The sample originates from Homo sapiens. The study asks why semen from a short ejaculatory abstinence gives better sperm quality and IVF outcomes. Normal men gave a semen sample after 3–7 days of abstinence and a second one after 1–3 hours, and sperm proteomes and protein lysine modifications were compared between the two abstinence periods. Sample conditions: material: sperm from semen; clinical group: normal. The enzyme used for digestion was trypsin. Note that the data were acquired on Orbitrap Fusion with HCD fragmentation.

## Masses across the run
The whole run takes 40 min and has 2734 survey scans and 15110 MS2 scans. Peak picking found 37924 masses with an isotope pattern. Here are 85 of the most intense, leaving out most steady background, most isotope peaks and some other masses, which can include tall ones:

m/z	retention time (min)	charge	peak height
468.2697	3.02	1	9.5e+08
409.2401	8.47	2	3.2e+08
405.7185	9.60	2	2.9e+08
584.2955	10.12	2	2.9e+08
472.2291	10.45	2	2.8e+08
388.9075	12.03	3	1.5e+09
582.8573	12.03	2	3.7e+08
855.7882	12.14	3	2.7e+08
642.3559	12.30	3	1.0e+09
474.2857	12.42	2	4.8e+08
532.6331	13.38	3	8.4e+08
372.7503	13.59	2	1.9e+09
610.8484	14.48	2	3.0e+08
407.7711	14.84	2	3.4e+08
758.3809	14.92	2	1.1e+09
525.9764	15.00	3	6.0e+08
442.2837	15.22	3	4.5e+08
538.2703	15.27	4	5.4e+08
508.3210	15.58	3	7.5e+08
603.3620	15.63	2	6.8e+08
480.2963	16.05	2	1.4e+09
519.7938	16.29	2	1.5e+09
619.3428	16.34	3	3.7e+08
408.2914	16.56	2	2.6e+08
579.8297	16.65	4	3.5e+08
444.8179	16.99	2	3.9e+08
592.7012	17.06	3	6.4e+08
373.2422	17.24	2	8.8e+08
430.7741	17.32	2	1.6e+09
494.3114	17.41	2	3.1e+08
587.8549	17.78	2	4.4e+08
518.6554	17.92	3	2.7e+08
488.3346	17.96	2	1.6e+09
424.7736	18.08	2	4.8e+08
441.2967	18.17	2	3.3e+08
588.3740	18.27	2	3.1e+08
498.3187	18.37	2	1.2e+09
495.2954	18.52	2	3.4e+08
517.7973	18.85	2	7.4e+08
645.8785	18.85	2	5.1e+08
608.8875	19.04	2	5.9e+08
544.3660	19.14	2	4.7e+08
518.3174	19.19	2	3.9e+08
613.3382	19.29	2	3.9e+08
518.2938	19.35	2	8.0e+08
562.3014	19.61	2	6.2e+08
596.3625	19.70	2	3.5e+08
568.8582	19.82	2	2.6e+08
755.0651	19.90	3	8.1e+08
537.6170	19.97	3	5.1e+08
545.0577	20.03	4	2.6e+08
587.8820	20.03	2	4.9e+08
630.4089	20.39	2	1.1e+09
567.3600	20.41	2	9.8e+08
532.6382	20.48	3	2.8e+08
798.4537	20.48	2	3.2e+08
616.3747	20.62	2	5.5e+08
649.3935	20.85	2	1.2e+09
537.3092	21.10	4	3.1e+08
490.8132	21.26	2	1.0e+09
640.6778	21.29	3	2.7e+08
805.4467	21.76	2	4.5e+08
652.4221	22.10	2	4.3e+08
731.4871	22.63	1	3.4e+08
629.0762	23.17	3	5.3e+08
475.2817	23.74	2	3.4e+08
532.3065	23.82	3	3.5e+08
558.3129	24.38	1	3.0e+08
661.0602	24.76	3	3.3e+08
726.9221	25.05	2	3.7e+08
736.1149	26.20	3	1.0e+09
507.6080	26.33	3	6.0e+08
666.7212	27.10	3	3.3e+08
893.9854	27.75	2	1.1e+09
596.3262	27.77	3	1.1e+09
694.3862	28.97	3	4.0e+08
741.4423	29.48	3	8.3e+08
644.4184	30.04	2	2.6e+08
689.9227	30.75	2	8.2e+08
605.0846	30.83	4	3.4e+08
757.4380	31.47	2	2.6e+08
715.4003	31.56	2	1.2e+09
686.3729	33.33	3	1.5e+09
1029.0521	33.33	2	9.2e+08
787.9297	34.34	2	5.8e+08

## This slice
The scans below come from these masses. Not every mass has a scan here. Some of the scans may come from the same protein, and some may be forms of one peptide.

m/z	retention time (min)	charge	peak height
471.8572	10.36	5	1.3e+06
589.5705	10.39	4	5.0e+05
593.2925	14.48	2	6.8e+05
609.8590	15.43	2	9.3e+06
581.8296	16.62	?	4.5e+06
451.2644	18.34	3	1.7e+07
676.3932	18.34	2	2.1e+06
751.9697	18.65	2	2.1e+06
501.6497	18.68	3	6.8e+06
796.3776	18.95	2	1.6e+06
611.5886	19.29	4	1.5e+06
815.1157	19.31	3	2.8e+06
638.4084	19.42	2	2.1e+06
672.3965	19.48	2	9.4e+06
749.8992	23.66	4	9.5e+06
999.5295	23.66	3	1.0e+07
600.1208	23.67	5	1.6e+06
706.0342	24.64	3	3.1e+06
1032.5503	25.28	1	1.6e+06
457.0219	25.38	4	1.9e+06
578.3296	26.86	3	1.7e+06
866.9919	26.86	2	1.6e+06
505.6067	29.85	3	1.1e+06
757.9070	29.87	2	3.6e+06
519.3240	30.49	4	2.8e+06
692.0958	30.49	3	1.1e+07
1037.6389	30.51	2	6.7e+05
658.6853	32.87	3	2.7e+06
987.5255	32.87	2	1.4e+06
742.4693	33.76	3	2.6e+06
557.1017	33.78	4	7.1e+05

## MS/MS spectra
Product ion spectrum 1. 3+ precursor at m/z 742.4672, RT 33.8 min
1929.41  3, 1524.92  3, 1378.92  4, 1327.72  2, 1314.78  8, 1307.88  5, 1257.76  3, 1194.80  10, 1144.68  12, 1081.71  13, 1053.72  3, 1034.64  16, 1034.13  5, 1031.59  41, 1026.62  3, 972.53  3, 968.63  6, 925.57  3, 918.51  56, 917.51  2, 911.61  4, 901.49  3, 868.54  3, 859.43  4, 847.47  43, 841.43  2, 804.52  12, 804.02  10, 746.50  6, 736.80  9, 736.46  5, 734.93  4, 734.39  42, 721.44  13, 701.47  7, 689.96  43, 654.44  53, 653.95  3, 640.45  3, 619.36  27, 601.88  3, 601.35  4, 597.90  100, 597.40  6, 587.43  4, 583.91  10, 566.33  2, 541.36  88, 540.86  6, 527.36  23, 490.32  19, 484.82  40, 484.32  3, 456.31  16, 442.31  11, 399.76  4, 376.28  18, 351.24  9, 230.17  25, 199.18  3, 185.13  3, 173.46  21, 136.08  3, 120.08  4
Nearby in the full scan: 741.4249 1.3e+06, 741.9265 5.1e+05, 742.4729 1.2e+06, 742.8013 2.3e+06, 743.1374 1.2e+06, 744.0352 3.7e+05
Peak labels: b(7)^2 at 597.90, b(6)^2 at 541.36, y(6) at 918.51, b(8)^2 at 654.44, b(9)^2 at 689.96, y(5) at 847.47, y(4) at 734.39, y(7) at 1031.59, b(5)^2 at 484.82, y(3) at 619.36, tag ion at 230.17, y(2) at 490.32, y(1) at 376.28, b(4)^2 at 456.31, b(6) at 1081.71, y(8) at 1144.68, b(11)^2+i at 804.52, b(7) at 1194.80, b(11)^2 at 804.02, b(2)^2 at 351.24, precursor-NH3^3 at 736.80, y(10) at 1314.78, b(2) at 701.47, b(5) at 968.63, b(10)^2 at 746.50, precursor-H2O^3 at 736.46, b(8) at 1307.88, b(3)^2 at 399.76, y(3)-H2O at 601.35, b(1) at 587.43, b(4) at 911.61, b(9) at 1378.92, IA internal at 185.13, y(6)-NH3 at 901.49, y(9) at 1257.76, a(6) at 1053.72, y(12) at 1524.92, b(12)^2 at 868.54
Assignment: (+229.16)-K(+229.16)NPLGLIIALDENK(+229.16) (99%)
Source protein: Maltase-glucoamylase (MGAM, O43451)

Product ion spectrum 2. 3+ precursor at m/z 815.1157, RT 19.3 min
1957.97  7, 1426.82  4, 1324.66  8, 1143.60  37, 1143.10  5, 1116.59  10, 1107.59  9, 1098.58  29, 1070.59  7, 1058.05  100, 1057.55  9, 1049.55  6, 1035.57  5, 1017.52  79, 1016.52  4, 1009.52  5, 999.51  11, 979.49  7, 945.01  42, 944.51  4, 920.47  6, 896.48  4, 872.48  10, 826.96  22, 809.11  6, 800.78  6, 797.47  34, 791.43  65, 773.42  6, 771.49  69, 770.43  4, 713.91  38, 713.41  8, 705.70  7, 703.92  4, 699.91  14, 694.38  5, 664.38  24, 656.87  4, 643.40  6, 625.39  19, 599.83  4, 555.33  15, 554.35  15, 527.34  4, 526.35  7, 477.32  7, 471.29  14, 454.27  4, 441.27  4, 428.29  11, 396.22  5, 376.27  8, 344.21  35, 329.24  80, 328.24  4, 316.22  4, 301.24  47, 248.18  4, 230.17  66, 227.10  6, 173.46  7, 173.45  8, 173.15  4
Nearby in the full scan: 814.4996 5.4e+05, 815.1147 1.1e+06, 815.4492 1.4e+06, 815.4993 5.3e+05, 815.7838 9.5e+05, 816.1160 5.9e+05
Peak labels: y(15)^2 at 1058.05, b(1) at 329.24, y(7) at 1017.52, tag ion at 230.17, y(5) at 791.43, a(1) at 301.24, y(13)^2 at 945.01, b(9)^2 at 713.91, y(8)-H2O at 1098.58, b(8)^2 at 664.38, b(11)^2 at 826.96, b(3) at 555.33, y(7)-H2O at 999.51, PGC(+57.02)TK(+229.16)V internal at 872.48, y(8) at 1116.59, y(1) at 376.27, y(2) at 477.32, y(15)^3 at 705.70, y(6) at 920.47, PE internal at 227.10, precursor-H2O^3 at 809.11, y(5)-H2O at 773.42, y(15)-NH3^2 at 1049.55, y(14)^2 at 1009.52, y(4) at 694.38, y(5)^2 at 396.22, y(12)^2 at 896.48, a(3) at 527.34, b(9) at 1426.82
Assignment: (+229.16)-VPEPGC(+57.02)TK(+229.16)VPEPGC(+57.02)TK(+229.16) (99%)
Source protein: Small proline-rich protein 3 (SPRR3, Q9UBC9)

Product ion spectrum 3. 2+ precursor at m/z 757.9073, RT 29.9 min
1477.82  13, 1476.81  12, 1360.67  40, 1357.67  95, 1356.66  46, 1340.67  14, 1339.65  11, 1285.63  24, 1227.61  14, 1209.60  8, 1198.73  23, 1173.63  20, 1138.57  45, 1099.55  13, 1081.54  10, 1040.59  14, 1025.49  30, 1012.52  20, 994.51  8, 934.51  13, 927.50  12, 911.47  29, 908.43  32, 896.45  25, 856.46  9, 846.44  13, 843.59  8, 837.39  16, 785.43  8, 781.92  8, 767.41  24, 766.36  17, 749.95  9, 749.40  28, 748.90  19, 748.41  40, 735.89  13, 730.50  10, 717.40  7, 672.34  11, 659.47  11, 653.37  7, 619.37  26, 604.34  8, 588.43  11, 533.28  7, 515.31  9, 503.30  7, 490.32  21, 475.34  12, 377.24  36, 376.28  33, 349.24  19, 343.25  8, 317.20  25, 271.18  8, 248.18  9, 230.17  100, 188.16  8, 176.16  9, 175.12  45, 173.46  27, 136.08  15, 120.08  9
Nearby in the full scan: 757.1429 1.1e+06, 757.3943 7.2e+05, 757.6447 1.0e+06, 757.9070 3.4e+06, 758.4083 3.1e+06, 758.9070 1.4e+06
Peak labels: tag ion at 230.17, y(9) at 1138.57, y(1) at 175.12, b(4) at 748.41, b(1) at 377.24, y(8) at 1025.49, b(5) at 911.47, precursor-H2O^2+i at 749.40, b(3) at 619.37, y(7) at 896.45, b(2) at 490.32, b(6) at 1012.52, precursor-H2O^2 at 748.90, a(1) at 349.24, immonium Y at 136.08, b(8) at 1227.61, b(7) at 1099.55, b(7)-H2O at 1081.54, immonium F at 120.08, b(6)-H2O at 994.51, b(8)-H2O at 1209.60, y(5) at 604.34, y(2)-NH3 at 271.18, y(4) at 503.30
Assignment: (+229.16)-FLEEYTSQLR (99%)
Source protein: WASH complex subunit 4 (WASHC4, Q2M389)
Apparently also in the isolation window: (+229.16)-SPEELAALVK(+229.16), 2+, precursor 757.96. Ions: y(1) at 376.28, y(2) at 475.34, y(3) at 588.43, y(4) at 659.47, b(4) at 672.34, y(5) at 730.50, b(5) at 785.43, b(6) at 856.46, b(7) at 927.50, b(8) at 1040.59, y(9) at 1198.73

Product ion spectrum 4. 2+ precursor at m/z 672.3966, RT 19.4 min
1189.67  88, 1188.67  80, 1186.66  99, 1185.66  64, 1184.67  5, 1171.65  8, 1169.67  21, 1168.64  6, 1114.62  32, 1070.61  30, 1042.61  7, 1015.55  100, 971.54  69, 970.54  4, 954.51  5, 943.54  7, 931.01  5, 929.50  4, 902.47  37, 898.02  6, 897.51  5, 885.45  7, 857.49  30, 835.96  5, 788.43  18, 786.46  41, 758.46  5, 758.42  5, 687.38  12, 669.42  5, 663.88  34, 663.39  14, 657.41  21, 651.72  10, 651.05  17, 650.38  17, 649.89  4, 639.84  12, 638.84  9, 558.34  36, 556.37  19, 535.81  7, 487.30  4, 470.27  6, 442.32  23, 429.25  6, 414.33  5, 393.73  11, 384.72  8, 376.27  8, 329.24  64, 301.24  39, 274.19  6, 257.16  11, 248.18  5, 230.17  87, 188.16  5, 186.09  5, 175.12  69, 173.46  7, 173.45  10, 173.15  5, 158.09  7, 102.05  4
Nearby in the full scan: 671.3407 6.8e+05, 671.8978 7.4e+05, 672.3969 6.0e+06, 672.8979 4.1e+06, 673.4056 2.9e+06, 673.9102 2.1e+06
Peak labels: y(9) at 1015.55, tag ion at 230.17, y(1) at 175.12, b(7) at 971.54, b(1) at 329.24, b(5) at 786.46, a(1) at 301.24, y(8) at 902.47, y(5) at 558.34, precursor-NH3^2 at 663.88, b(8) at 1070.61, b(6) at 857.49, b(2) at 442.32, b(4) at 657.41, b(9) at 1169.67, b(3) at 556.37, y(7) at 788.43, precursor-H2O^2 at 663.39, y(6) at 687.38, y(2)-NH3 at 257.16, y(1)-NH3 at 158.09, y(8)-NH3 at 885.45, a(7) at 943.54, a(8) at 1042.61, y(4)-NH3 at 470.27, y(2) at 274.19, AN internal at 186.09, b(7)-NH3 at 954.51, a(5) at 758.46, a(2) at 414.33, immonium E at 102.05, y(4) at 487.30
Assignment: (+229.16)-VLNTEANVVR (99%)
Source protein: Sulfhydryl oxidase 1 (QSOX1, O00391)

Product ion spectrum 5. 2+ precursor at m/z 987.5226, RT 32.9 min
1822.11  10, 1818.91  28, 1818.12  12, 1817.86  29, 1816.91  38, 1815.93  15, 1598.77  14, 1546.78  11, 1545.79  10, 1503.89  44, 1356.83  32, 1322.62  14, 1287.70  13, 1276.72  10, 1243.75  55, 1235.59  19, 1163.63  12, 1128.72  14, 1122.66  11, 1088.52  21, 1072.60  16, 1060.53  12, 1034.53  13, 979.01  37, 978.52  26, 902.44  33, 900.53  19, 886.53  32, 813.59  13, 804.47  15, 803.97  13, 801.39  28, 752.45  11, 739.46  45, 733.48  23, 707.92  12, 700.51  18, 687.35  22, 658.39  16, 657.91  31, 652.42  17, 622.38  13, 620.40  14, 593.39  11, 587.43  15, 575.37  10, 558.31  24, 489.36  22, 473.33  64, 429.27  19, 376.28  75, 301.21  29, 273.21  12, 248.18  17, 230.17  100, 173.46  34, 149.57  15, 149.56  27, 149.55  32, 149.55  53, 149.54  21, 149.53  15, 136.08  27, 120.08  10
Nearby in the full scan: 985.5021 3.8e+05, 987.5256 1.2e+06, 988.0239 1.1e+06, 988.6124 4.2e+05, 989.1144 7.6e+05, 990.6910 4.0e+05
Peak labels: tag ion at 230.17, y(1) at 376.28, y(4) at 739.46, precursor-NH3^2 at 979.01, b(6) at 902.44, y(5) at 886.53, b(1) at 301.21, b(5) at 801.39, immonium Y at 136.08, precursor-H2O^2 at 978.52, b(3) at 558.31, y(2) at 489.36, b(4) at 687.35, b(7) at 1088.52, b(2) at 429.27, b(8) at 1235.59, y(3) at 652.42, y(6) at 1072.60, b(11) at 1598.77, b(9) at 1322.62, y(8) at 1287.70, a(1) at 273.21, a(7) at 1060.53, immonium F at 120.08, y(10) at 1545.79
Assignment: (+229.16)-AQEENTWFSYLK(+229.16) (99%)
Source protein: Soluble calcium-activated nucleotidase 1 (CANT1, Q8WVQ1)

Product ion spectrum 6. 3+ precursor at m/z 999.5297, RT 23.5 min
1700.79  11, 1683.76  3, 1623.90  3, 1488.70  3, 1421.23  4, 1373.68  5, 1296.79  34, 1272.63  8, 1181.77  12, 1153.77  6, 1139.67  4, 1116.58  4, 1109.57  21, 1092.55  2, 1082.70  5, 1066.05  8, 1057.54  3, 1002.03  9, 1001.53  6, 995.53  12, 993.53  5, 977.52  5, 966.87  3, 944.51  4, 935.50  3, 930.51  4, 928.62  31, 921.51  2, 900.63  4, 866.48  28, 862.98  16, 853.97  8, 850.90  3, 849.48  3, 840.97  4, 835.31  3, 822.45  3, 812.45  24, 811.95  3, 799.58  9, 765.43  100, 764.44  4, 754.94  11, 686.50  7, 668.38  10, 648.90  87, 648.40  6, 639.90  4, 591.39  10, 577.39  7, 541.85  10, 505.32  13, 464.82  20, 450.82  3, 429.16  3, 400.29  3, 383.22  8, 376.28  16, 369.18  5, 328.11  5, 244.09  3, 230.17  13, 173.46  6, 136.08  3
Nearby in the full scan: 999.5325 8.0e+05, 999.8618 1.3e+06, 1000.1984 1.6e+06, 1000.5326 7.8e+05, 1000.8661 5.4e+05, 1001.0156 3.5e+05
Peak labels: y(4) at 765.43, b(8)^2 at 648.90, b(8) at 1296.79, b(4) at 928.62, y(5) at 866.48, b(11)^2 at 812.45, y(7) at 1109.57, b(4)^2 at 464.82, y(1) at 376.28, b(12)^2 at 862.98, tag ion at 230.17, y(2) at 505.32, y(6) at 995.53, b(7) at 1181.77, b(10)^2 at 754.94, y(12) at 1700.79, b(6)^2 at 541.85, y(3) at 668.38, b(7)^2 at 591.39, b(3) at 799.58, b(14)^2+i at 1002.03, b(15)^2 at 1066.05, y(8) at 1272.63, b(12)-H2O^2 at 853.97, y(4)^2 at 383.22, b(2) at 686.50, b(14)^2 at 1001.53, a(7) at 1153.77, y(9) at 1373.68, DPD internal at 328.11, b(6) at 1082.70, PGVD internal at 369.18, y(6)-H2O at 977.52, precursor-H2O^3 at 993.53, b(13)^2 at 944.51, a(4) at 900.63, b(8)-H2O^2 at 639.90, b(16)^2 at 1116.58, b(3)^2 at 400.29, PDDT internal at 429.16, y(12)^2 at 850.90, y(12)-NH3 at 1683.76, y(10) at 1488.70, immonium Y at 136.08, b(13)-H2O^2 at 935.50, b(11) at 1623.90, NE internal at 244.09, b(15)-NH3^2 at 1057.54, y(7)-NH3 at 1092.55
Assignment: (+229.16)-VK(+229.16)IEPGVDPDDTYNETPYEK(+229.16) (99%)
Source protein: Aminopeptidase B (RNPEP, Q9H4A4)

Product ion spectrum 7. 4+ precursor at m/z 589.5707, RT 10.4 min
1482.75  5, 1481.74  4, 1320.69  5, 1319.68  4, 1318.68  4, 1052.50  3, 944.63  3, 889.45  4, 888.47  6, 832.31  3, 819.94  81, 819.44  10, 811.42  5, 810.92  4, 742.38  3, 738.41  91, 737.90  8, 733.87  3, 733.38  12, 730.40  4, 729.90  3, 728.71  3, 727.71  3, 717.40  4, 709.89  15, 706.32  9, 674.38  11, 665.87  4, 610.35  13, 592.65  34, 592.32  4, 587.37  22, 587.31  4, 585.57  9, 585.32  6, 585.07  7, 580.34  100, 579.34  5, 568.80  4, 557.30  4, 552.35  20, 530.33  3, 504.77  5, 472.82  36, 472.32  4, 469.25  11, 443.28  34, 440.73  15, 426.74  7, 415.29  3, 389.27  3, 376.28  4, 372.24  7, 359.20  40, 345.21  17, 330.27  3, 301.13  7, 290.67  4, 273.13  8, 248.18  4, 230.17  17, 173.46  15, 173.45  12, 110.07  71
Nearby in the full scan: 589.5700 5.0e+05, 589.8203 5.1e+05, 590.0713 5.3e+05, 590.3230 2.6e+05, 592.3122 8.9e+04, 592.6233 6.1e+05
Peak labels: b(4) at 580.34, y(9)^2 at 738.41, y(10)^2 at 819.94, immonium H at 110.07, b(5)^2 at 359.20, y(4)^2 at 472.82, b(3) at 443.28, y(11)^3 at 592.65, y(3) at 587.37, a(4) at 552.35, tag ion at 230.17, b(6)^2 at 440.73, y(8)^2 at 709.89, y(6)^2 at 610.35, y(7)^2 at 674.38, b(7)^2 at 469.25, precursor-NH3^4+i at 585.57, b(11)^2 at 706.32, HY-CO internal at 273.13, HY internal at 301.13, b(2) at 372.24, precursor-H2O^4 at 585.07, y(11)^2 at 888.47, precursor-NH3^4 at 585.32, y(10)-NH3^2 at 811.42, b(8)^2 at 504.77, y(7)-NH3^2 at 665.87, y(1) at 376.28, b(5) at 717.40, b(9)^2 at 568.80, y(9)-NH3^2+i at 730.40, b(4)^2 at 290.67, a(3) at 415.29, y(5)^2 at 530.33, y(4) at 944.63, y(9)-NH3^2 at 729.90
Assignment: (+229.16)-AAAHHYGAQC(+57.02)DK(+229.16)PNK(+229.16) (99%)
Source protein: NADH dehydrogenase [ubiquinone] 1 alpha subcomplex subunit 8 (NDUFA8, P51970)

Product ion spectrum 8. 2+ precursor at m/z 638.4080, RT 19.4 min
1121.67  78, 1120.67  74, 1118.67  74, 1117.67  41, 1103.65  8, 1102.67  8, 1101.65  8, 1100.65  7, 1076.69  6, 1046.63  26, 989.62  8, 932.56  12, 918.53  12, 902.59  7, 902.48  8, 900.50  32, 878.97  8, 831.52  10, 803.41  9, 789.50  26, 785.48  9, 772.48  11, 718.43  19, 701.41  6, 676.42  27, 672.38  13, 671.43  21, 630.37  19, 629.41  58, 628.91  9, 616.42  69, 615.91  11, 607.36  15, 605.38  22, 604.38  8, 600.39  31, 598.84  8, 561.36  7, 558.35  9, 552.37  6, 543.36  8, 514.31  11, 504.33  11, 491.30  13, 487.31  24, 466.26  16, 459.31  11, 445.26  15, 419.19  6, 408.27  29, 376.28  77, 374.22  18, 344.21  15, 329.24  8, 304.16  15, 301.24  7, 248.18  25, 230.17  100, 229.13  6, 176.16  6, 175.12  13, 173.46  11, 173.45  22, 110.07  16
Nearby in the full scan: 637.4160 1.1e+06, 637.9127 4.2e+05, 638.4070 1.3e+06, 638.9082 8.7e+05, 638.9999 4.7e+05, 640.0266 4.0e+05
Peak labels: tag ion at 230.17, y(1) at 376.28, precursor-H2O^2 at 629.41, b(4) at 600.39, y(4) at 676.42, y(5) at 789.50, b(3) at 487.31, y(3) at 605.38, b(5) at 671.43, b(2) at 374.22, y(2) at 504.33, a(3) at 459.31, b(6) at 772.48, y(7) at 989.62, y(6) at 902.59
Assignment: (+229.16)-GSILATQK(+229.16) (99%)
Source protein: Cilia- and flagella-associated protein 263 (CFAP263, Q9H0I3)
Apparently also in the isolation window: (+229.16)-NTLNIDK(+229.16), 2+, precursor 638.39. Ions: b(2) at 445.26, y(2) at 491.30, b(3) at 558.35, y(3) at 604.38, y(4) at 718.43, y(5) at 831.52, b(6) at 900.50, y(6) at 932.56

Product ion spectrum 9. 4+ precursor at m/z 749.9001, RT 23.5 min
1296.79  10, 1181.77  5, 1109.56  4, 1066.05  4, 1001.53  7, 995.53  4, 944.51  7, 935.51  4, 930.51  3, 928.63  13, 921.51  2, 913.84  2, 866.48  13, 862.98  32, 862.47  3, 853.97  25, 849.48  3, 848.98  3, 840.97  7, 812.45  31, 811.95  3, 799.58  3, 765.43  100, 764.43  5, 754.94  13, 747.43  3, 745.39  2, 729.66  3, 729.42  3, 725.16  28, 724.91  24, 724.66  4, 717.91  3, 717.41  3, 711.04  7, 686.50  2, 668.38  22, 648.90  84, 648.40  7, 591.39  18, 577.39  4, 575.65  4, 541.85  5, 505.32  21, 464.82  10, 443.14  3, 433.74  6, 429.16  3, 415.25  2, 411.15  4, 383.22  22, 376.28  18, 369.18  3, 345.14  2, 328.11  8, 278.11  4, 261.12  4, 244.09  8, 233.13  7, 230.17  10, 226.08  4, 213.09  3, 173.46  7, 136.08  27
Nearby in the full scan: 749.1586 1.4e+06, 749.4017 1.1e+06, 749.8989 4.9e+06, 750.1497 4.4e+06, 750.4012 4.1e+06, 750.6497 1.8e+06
The same neutral mass as scan 6, in a different charge state and at about the same time. Shared peaks include that scan's y(1), y(2), y(3), y(4), y(4)^2, y(5), y(6) and y(7).
Peak labels: y(4) at 765.43, b(8)^2 at 648.90, b(12)^2 at 862.98, b(11)^2 at 812.45, immonium Y at 136.08, b(12)-H2O^2 at 853.97, y(3) at 668.38, y(4)^2 at 383.22, y(2) at 505.32, y(1) at 376.28, b(7)^2 at 591.39, b(4) at 928.63, y(5) at 866.48, b(10)^2 at 754.94, b(4)^2 at 464.82, b(8) at 1296.79, tag ion at 230.17, DPD internal at 328.11, NE internal at 244.09, PY-CO internal at 233.13, b(14)^2 at 1001.53, b(13)^2 at 944.51, y(5)^2 at 433.74, b(6)^2 at 541.85, b(7) at 1181.77, b(13)-H2O^2 at 935.51, PY internal at 261.12, YN internal at 278.11, y(6) at 995.53, b(15)^2 at 1066.05, NE-H2O internal at 226.08, y(7) at 1109.56, DP internal at 213.09, b(3) at 799.58, PDDT internal at 429.16, PGVD internal at 369.18, y(4)-H2O at 747.43, DPDD internal at 443.14, NET internal at 345.14, precursor-H2O^4 at 745.39, b(2) at 686.50
Assignment: (+229.16)-VK(+229.16)IEPGVDPDDTYNETPYEK(+229.16) (99%)
Source protein: Aminopeptidase B (RNPEP, Q9H4A4)

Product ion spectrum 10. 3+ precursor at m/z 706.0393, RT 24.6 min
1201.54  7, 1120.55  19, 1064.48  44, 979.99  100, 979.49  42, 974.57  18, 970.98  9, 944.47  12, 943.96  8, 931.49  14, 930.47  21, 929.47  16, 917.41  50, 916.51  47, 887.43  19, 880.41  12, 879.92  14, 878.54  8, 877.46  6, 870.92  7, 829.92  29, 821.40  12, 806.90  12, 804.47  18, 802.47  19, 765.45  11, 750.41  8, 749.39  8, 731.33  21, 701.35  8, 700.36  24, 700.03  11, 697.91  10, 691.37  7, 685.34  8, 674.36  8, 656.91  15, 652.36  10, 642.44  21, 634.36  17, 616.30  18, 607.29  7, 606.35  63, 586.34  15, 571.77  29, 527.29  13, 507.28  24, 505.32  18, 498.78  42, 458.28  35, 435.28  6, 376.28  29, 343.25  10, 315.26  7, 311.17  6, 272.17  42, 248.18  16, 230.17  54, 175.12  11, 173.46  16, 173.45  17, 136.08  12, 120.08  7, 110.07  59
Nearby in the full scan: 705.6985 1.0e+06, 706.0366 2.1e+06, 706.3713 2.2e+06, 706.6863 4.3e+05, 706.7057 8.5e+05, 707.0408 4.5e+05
Peak labels: tag ion at 230.17, b(2) at 458.28, y(13)^2 at 829.92, y(1) at 376.28, precursor-NH3^3 at 700.36, y(14)^2 at 887.43, y(2) at 505.32, y(3) at 634.36, b(4) at 586.34, y(13)-NH3^2 at 821.40, precursor-H2O^3 at 700.03, b(1) at 343.25, a(1) at 315.26
Assignment: (+229.16)-IDGAEPLTPEETEEK(+229.16) (90%)
Source protein: SWI/SNF-related matrix-associated actin-dependent regulator of chromatin subfamily A member 1 (SMARCA1, P28370)

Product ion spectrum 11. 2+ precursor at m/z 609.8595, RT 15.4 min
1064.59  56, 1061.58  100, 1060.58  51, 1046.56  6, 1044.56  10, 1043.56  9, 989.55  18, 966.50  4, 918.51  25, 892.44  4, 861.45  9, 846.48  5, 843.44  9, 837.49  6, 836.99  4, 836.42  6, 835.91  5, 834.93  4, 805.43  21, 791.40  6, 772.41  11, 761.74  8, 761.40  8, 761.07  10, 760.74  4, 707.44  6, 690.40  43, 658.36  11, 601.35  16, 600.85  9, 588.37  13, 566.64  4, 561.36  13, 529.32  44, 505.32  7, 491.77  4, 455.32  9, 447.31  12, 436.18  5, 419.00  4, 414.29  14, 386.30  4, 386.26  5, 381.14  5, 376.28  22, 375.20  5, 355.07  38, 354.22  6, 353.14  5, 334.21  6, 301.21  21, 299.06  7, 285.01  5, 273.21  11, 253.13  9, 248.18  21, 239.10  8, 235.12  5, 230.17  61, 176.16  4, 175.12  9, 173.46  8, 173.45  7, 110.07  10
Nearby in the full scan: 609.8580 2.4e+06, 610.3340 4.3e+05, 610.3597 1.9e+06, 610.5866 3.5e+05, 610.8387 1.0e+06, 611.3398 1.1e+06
Peak labels: tag ion at 230.17, b(3) at 529.32, y(4) at 690.40, y(6) at 918.51, y(1) at 376.28, b(1) at 301.21, y(5) at 805.43, precursor-NH3^2 at 601.35, b(2) at 414.29, y(3) at 561.36, y(2) at 447.31, a(1) at 273.21, b(5) at 772.41, b(4) at 658.36, b(6) at 843.44, precursor-H2O^2 at 600.85, a(2) at 386.30
Assignment: (+229.16)-ALDENAK(+229.16) (99%)
Source protein: Shootin-1 (SHTN1, A0MZ66)
Apparently also in the isolation window: (+229.16)-VISTTDAER, 2+, precursor 610.84. Ions: y(1) at 175.12, y(3) at 375.20, b(6) at 846.48, y(8) at 892.44, b(8) at 1046.56

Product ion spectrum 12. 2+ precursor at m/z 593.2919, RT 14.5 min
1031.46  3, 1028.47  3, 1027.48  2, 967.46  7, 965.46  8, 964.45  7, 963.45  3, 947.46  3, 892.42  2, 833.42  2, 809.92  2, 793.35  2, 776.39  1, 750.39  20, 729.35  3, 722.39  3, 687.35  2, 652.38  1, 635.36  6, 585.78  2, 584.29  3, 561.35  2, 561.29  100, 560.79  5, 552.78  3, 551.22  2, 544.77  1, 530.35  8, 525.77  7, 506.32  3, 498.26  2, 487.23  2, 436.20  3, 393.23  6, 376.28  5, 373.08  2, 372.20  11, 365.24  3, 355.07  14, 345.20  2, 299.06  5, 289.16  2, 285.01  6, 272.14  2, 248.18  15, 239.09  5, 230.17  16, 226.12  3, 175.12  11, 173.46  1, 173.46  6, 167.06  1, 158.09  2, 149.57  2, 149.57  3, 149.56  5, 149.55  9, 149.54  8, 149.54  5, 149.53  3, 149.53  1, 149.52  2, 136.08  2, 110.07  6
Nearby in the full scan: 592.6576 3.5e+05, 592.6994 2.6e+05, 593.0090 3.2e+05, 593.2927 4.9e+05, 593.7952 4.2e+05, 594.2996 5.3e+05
Peak labels: precursor-CH4SO^2 at 561.29, b(4) at 750.39, tag ion at 230.17, y(1) at 175.12, y(3)-CH4SO at 372.20, b(3) at 635.36, b(1) at 393.23, a(4) at 722.39, y(3) at 436.20, precursor-H2O^2 at 584.29, b(2) at 506.32, y(6)-CH4SO at 729.35, a(1) at 365.24, b(6)-CH4SO at 947.46, y(1)-NH3 at 158.09, b(5)-CH4SO at 833.42, y(2) at 289.16, y(6) at 793.35, y(4) at 551.22, y(4)-CH4SO at 487.23, immonium Y at 136.08, y(2)-NH3 at 272.14
Assignment: (+229.16)-YIEDM(+15.99)NR (99%)
Source protein: Cilia- and flagella-associated protein 263 (CFAP263, Q9H0I3)

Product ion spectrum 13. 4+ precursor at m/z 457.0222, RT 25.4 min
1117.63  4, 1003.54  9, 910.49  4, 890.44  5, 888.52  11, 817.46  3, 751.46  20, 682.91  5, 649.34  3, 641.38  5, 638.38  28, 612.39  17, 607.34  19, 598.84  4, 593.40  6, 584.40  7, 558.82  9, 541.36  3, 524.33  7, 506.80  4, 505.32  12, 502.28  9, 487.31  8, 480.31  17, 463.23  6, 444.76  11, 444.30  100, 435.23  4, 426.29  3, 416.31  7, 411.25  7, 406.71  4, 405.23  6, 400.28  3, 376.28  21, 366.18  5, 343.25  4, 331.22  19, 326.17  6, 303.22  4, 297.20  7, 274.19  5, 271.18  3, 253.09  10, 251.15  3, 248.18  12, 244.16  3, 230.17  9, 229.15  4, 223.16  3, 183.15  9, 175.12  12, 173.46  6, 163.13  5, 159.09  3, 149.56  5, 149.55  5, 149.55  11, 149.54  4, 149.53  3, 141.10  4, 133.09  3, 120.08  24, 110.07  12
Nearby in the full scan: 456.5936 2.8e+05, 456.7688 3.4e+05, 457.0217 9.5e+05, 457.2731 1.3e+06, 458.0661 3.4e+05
Peak labels: b(2) at 444.30, y(5) at 638.38, y(6) at 751.46, b(1) at 331.22, y(10)^2 at 607.34, b(4) at 612.39, immonium H at 110.07, y(1) at 175.12, y(7)^2 at 444.76, y(7) at 888.52, DH internal at 253.09, y(9)^2 at 558.82, y(8) at 1003.54, y(8)^2 at 502.28, tag ion at 230.17, y(3) at 411.25, a(2) at 416.31, y(4) at 524.33, a(4) at 584.40, PLDH internal at 463.23, y(10)^3 at 405.23, PLD internal at 326.17, LDH internal at 366.18, y(2) at 274.19, a(1) at 303.22, b(13)-NH3^2 at 817.46, HI-CO internal at 223.16, HI internal at 251.15, b(2)-H2O at 426.29, b(3) at 541.36
Assignment: (+229.16)-TLPAPLDHINLHVR (99%)
Source protein: Maltase-glucoamylase (MGAM, O43451)

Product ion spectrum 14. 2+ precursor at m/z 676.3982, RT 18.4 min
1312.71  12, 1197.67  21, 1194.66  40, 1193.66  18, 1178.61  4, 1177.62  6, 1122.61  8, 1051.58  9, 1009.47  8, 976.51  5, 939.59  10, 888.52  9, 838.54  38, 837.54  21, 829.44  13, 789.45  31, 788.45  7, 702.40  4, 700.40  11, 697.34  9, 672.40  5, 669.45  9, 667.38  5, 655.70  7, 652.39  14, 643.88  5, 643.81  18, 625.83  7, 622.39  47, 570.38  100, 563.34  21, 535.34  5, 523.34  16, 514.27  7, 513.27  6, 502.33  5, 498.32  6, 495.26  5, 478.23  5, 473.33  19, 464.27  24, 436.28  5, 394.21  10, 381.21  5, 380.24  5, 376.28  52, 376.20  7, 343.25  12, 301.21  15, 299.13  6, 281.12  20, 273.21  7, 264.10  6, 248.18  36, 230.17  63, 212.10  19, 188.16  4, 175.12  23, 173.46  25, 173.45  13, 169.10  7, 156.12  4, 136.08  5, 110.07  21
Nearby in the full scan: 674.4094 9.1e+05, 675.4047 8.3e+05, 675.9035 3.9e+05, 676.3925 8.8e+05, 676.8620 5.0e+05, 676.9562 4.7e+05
Peak labels: tag ion at 230.17, y(1) at 376.28, y(4) at 789.45, b(2) at 464.27, b(3) at 563.34, immonium H at 110.07, y(2) at 523.34, b(1) at 301.21, y(3) at 652.39, b(5) at 829.44, b(4) at 700.40, y(6) at 1051.58, y(5) at 888.52, a(1) at 273.21, a(3) at 535.34, b(6) at 976.51, immonium Y at 136.08, a(2) at 436.28
Assignment: (+229.16)-AYVHEFK(+229.16) (90%)
Source protein: Aminopeptidase B (RNPEP, Q9H4A4)

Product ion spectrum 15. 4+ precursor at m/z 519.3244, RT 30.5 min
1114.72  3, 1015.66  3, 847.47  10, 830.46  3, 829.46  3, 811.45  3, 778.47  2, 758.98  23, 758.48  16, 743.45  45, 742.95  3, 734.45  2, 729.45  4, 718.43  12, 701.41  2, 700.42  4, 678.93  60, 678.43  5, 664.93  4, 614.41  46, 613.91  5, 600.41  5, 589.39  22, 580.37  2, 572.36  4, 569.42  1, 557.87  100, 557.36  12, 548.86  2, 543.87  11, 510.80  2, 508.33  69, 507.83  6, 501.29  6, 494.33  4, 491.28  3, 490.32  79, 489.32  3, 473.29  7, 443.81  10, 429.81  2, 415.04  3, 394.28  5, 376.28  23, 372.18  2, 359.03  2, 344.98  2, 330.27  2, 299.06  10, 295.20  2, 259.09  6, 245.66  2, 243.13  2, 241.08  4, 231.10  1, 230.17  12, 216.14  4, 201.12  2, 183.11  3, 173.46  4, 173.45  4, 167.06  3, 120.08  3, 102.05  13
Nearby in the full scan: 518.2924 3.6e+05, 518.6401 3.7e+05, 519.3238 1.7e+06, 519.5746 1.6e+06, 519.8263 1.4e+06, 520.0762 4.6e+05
Peak labels: b(6)^2 at 557.87, y(2) at 490.32, b(5)^2 at 508.33, b(8)^2 at 678.93, b(7)^2 at 614.41, b(9)^2 at 743.45, y(1) at 376.28, y(3) at 589.39, immonium E at 102.05, y(4) at 718.43, tag ion at 230.17, b(4)^2 at 443.81, y(5) at 847.47, y(2)-NH3 at 473.29, EE internal at 259.09, b(3)^2 at 394.28, y(3)-NH3 at 572.36, y(4)-H2O at 700.42, EE-H2O internal at 241.08, y(5)-H2O at 829.46, b(6) at 1114.72, b(5) at 1015.66, IE internal at 243.13, b(9)-H2O^2 at 734.45, y(2)^2 at 245.66, y(3)^2 at 295.20, b(6)-H2O^2 at 548.86, IEE internal at 372.18, EE-CO internal at 231.10
Assignment: (+229.16)-SK(+229.16)LVEVIEEVNK(+229.16) (99%)
Source protein: Shootin-1 (SHTN1, A0MZ66)

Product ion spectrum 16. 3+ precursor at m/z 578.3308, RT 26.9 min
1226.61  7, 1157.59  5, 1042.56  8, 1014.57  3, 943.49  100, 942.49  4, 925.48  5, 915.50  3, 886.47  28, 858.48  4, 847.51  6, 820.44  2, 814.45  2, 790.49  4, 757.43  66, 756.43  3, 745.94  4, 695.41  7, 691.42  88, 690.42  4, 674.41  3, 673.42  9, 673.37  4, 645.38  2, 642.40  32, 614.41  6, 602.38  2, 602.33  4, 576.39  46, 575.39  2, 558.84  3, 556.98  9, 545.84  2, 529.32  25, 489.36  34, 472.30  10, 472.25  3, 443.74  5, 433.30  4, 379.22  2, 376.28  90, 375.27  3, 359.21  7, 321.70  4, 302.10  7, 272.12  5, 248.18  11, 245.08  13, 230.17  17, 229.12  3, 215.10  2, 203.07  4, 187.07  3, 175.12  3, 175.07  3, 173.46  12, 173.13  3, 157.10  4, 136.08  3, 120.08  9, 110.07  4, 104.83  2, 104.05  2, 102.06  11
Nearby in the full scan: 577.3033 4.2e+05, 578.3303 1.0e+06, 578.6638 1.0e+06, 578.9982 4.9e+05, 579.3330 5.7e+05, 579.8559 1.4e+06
Peak labels: b(7) at 943.49, y(1) at 376.28, y(4) at 691.42, b(5) at 757.43, y(3) at 576.39, y(2) at 489.36, b(4) at 642.40, b(6) at 886.47, b(3) at 529.32, tag ion at 230.17, DE internal at 245.08, immonium E at 102.06, b(2) at 472.30, b(8) at 1042.56, b(1) at 359.21, b(10)-H2O at 1226.61, DEG internal at 302.10, y(6) at 847.51, a(4) at 614.41, b(7)-H2O at 925.48, b(9) at 1157.59, GVD internal at 272.12, GV internal at 157.10, y(5) at 790.49, DS internal at 203.07, a(6) at 858.48, DS-CO internal at 175.07, a(8) at 1014.57, LD internal at 229.12, EG internal at 187.07, a(7) at 915.50, VD internal at 215.10
Assignment: (+229.16)-ELGLDEGVDSLK(+229.16) (99%)
Source protein: DnaJ homolog subfamily C member 9 (DNAJC9, Q8WXX5)

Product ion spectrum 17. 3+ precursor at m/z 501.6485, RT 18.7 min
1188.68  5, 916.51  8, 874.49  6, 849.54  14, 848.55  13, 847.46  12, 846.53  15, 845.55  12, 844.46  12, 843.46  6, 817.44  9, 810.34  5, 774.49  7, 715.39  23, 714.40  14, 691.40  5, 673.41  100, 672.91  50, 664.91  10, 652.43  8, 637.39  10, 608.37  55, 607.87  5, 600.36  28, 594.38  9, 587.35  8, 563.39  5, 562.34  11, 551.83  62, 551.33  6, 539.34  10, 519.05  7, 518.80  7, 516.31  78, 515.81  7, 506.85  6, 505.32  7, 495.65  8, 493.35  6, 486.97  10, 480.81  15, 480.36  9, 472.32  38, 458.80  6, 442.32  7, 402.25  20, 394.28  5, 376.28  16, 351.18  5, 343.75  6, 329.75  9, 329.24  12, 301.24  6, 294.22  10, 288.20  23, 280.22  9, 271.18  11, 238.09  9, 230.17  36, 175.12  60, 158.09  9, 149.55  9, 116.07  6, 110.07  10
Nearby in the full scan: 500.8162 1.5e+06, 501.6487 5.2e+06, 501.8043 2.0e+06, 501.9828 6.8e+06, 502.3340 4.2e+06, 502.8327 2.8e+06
Peak labels: b(5)^2 at 516.31, b(6)^2 at 551.83, y(1) at 175.12, b(7)^2 at 608.37, y(4) at 472.32, tag ion at 230.17, y(2) at 288.20, y(2)-NH3 at 271.18, b(1)^2 at 294.22, b(8)^2 at 664.91, y(7) at 817.44, y(1)-NH3 at 158.09, precursor-H2O^3 at 495.65, y(8) at 916.51, y(5) at 587.35, b(4)^2 at 458.80, b(2)^2 at 343.75, b(3)^2 at 394.28
Assignment: (+229.16)-K(+229.16)VTEDALIR (99%)
Source protein: 2',5'-phosphodiesterase 12 (PDE12, Q6L8Q7)

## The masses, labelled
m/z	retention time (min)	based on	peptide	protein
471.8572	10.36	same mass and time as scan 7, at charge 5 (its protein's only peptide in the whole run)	(+229.16)-AAAHHYGAQC(+57.02)DK(+229.16)PNK(+229.16)	NDUFA8 (rests on one peptide)
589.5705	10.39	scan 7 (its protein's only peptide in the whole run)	(+229.16)-AAAHHYGAQC(+57.02)DK(+229.16)PNK(+229.16)	NDUFA8 (rests on one peptide)
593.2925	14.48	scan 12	(+229.16)-YIEDM(+15.99)NR	CFAP263
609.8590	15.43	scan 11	(+229.16)-ALDENAK(+229.16)	SHTN1
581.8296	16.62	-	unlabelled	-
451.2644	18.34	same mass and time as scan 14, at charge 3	(+229.16)-AYVHEFK(+229.16)	RNPEP
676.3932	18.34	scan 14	(+229.16)-AYVHEFK(+229.16)	RNPEP
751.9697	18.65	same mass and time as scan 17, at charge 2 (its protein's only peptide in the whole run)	(+229.16)-K(+229.16)VTEDALIR	PDE12 (rests on one peptide)
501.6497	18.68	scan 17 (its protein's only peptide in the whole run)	(+229.16)-K(+229.16)VTEDALIR	PDE12 (rests on one peptide)
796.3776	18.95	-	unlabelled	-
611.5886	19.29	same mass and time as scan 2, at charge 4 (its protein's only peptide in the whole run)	(+229.16)-VPEPGC(+57.02)TK(+229.16)VPEPGC(+57.02)TK(+229.16)	SPRR3 (rests on one peptide)
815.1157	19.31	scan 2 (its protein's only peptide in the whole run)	(+229.16)-VPEPGC(+57.02)TK(+229.16)VPEPGC(+57.02)TK(+229.16)	SPRR3 (rests on one peptide)
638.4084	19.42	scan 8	(+229.16)-GSILATQK(+229.16)	CFAP263
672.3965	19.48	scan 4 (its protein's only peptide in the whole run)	(+229.16)-VLNTEANVVR	QSOX1 (rests on one peptide)
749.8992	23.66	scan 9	(+229.16)-VK(+229.16)IEPGVDPDDTYNETPYEK(+229.16)	RNPEP
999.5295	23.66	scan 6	(+229.16)-VK(+229.16)IEPGVDPDDTYNETPYEK(+229.16)	RNPEP
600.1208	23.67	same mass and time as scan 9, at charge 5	(+229.16)-VK(+229.16)IEPGVDPDDTYNETPYEK(+229.16)	RNPEP
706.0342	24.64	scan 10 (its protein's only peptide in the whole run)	(+229.16)-IDGAEPLTPEETEEK(+229.16)	SMARCA1 (rests on one peptide)
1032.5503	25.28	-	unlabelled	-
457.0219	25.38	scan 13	(+229.16)-TLPAPLDHINLHVR	MGAM
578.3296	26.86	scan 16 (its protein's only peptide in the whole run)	(+229.16)-ELGLDEGVDSLK(+229.16)	DNAJC9 (rests on one peptide)
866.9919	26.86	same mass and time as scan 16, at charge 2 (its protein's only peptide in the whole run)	(+229.16)-ELGLDEGVDSLK(+229.16)	DNAJC9 (rests on one peptide)
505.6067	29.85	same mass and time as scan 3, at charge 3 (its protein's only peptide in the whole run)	(+229.16)-FLEEYTSQLR	WASHC4 (rests on one peptide)
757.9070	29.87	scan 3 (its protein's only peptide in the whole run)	(+229.16)-FLEEYTSQLR	WASHC4 (rests on one peptide)
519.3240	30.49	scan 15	(+229.16)-SK(+229.16)LVEVIEEVNK(+229.16)	SHTN1
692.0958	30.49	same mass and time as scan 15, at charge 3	(+229.16)-SK(+229.16)LVEVIEEVNK(+229.16)	SHTN1
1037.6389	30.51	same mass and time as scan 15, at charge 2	(+229.16)-SK(+229.16)LVEVIEEVNK(+229.16)	SHTN1
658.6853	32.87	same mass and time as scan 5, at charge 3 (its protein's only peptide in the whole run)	(+229.16)-AQEENTWFSYLK(+229.16)	CANT1 (rests on one peptide)
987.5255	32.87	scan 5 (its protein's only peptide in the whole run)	(+229.16)-AQEENTWFSYLK(+229.16)	CANT1 (rests on one peptide)
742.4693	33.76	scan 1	(+229.16)-K(+229.16)NPLGLIIALDENK(+229.16)	MGAM
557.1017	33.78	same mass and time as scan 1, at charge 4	(+229.16)-K(+229.16)NPLGLIIALDENK(+229.16)	MGAM

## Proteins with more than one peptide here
- Scans 1 and 13: 2 peptides of Maltase-glucoamylase (MGAM, O43451). These scans cover residues 835-848 and 1699-1712 of its 2753 residues.
- Scans 6, 9 and 14: 2 peptides of Aminopeptidase B (RNPEP, Q9H4A4). These scans cover residues 397-416 and 440-446 of its 650 residues.
- Scans 8 and 12: 2 peptides of Cilia- and flagella-associated protein 263 (CFAP263, Q9H0I3). These scans cover residues 163-170 and 174-180 of its 377 residues.
- Scans 11 and 15: 2 peptides of Shootin-1 (SHTN1, A0MZ66). These scans cover residues 170-181 and 265-271 of its 631 residues.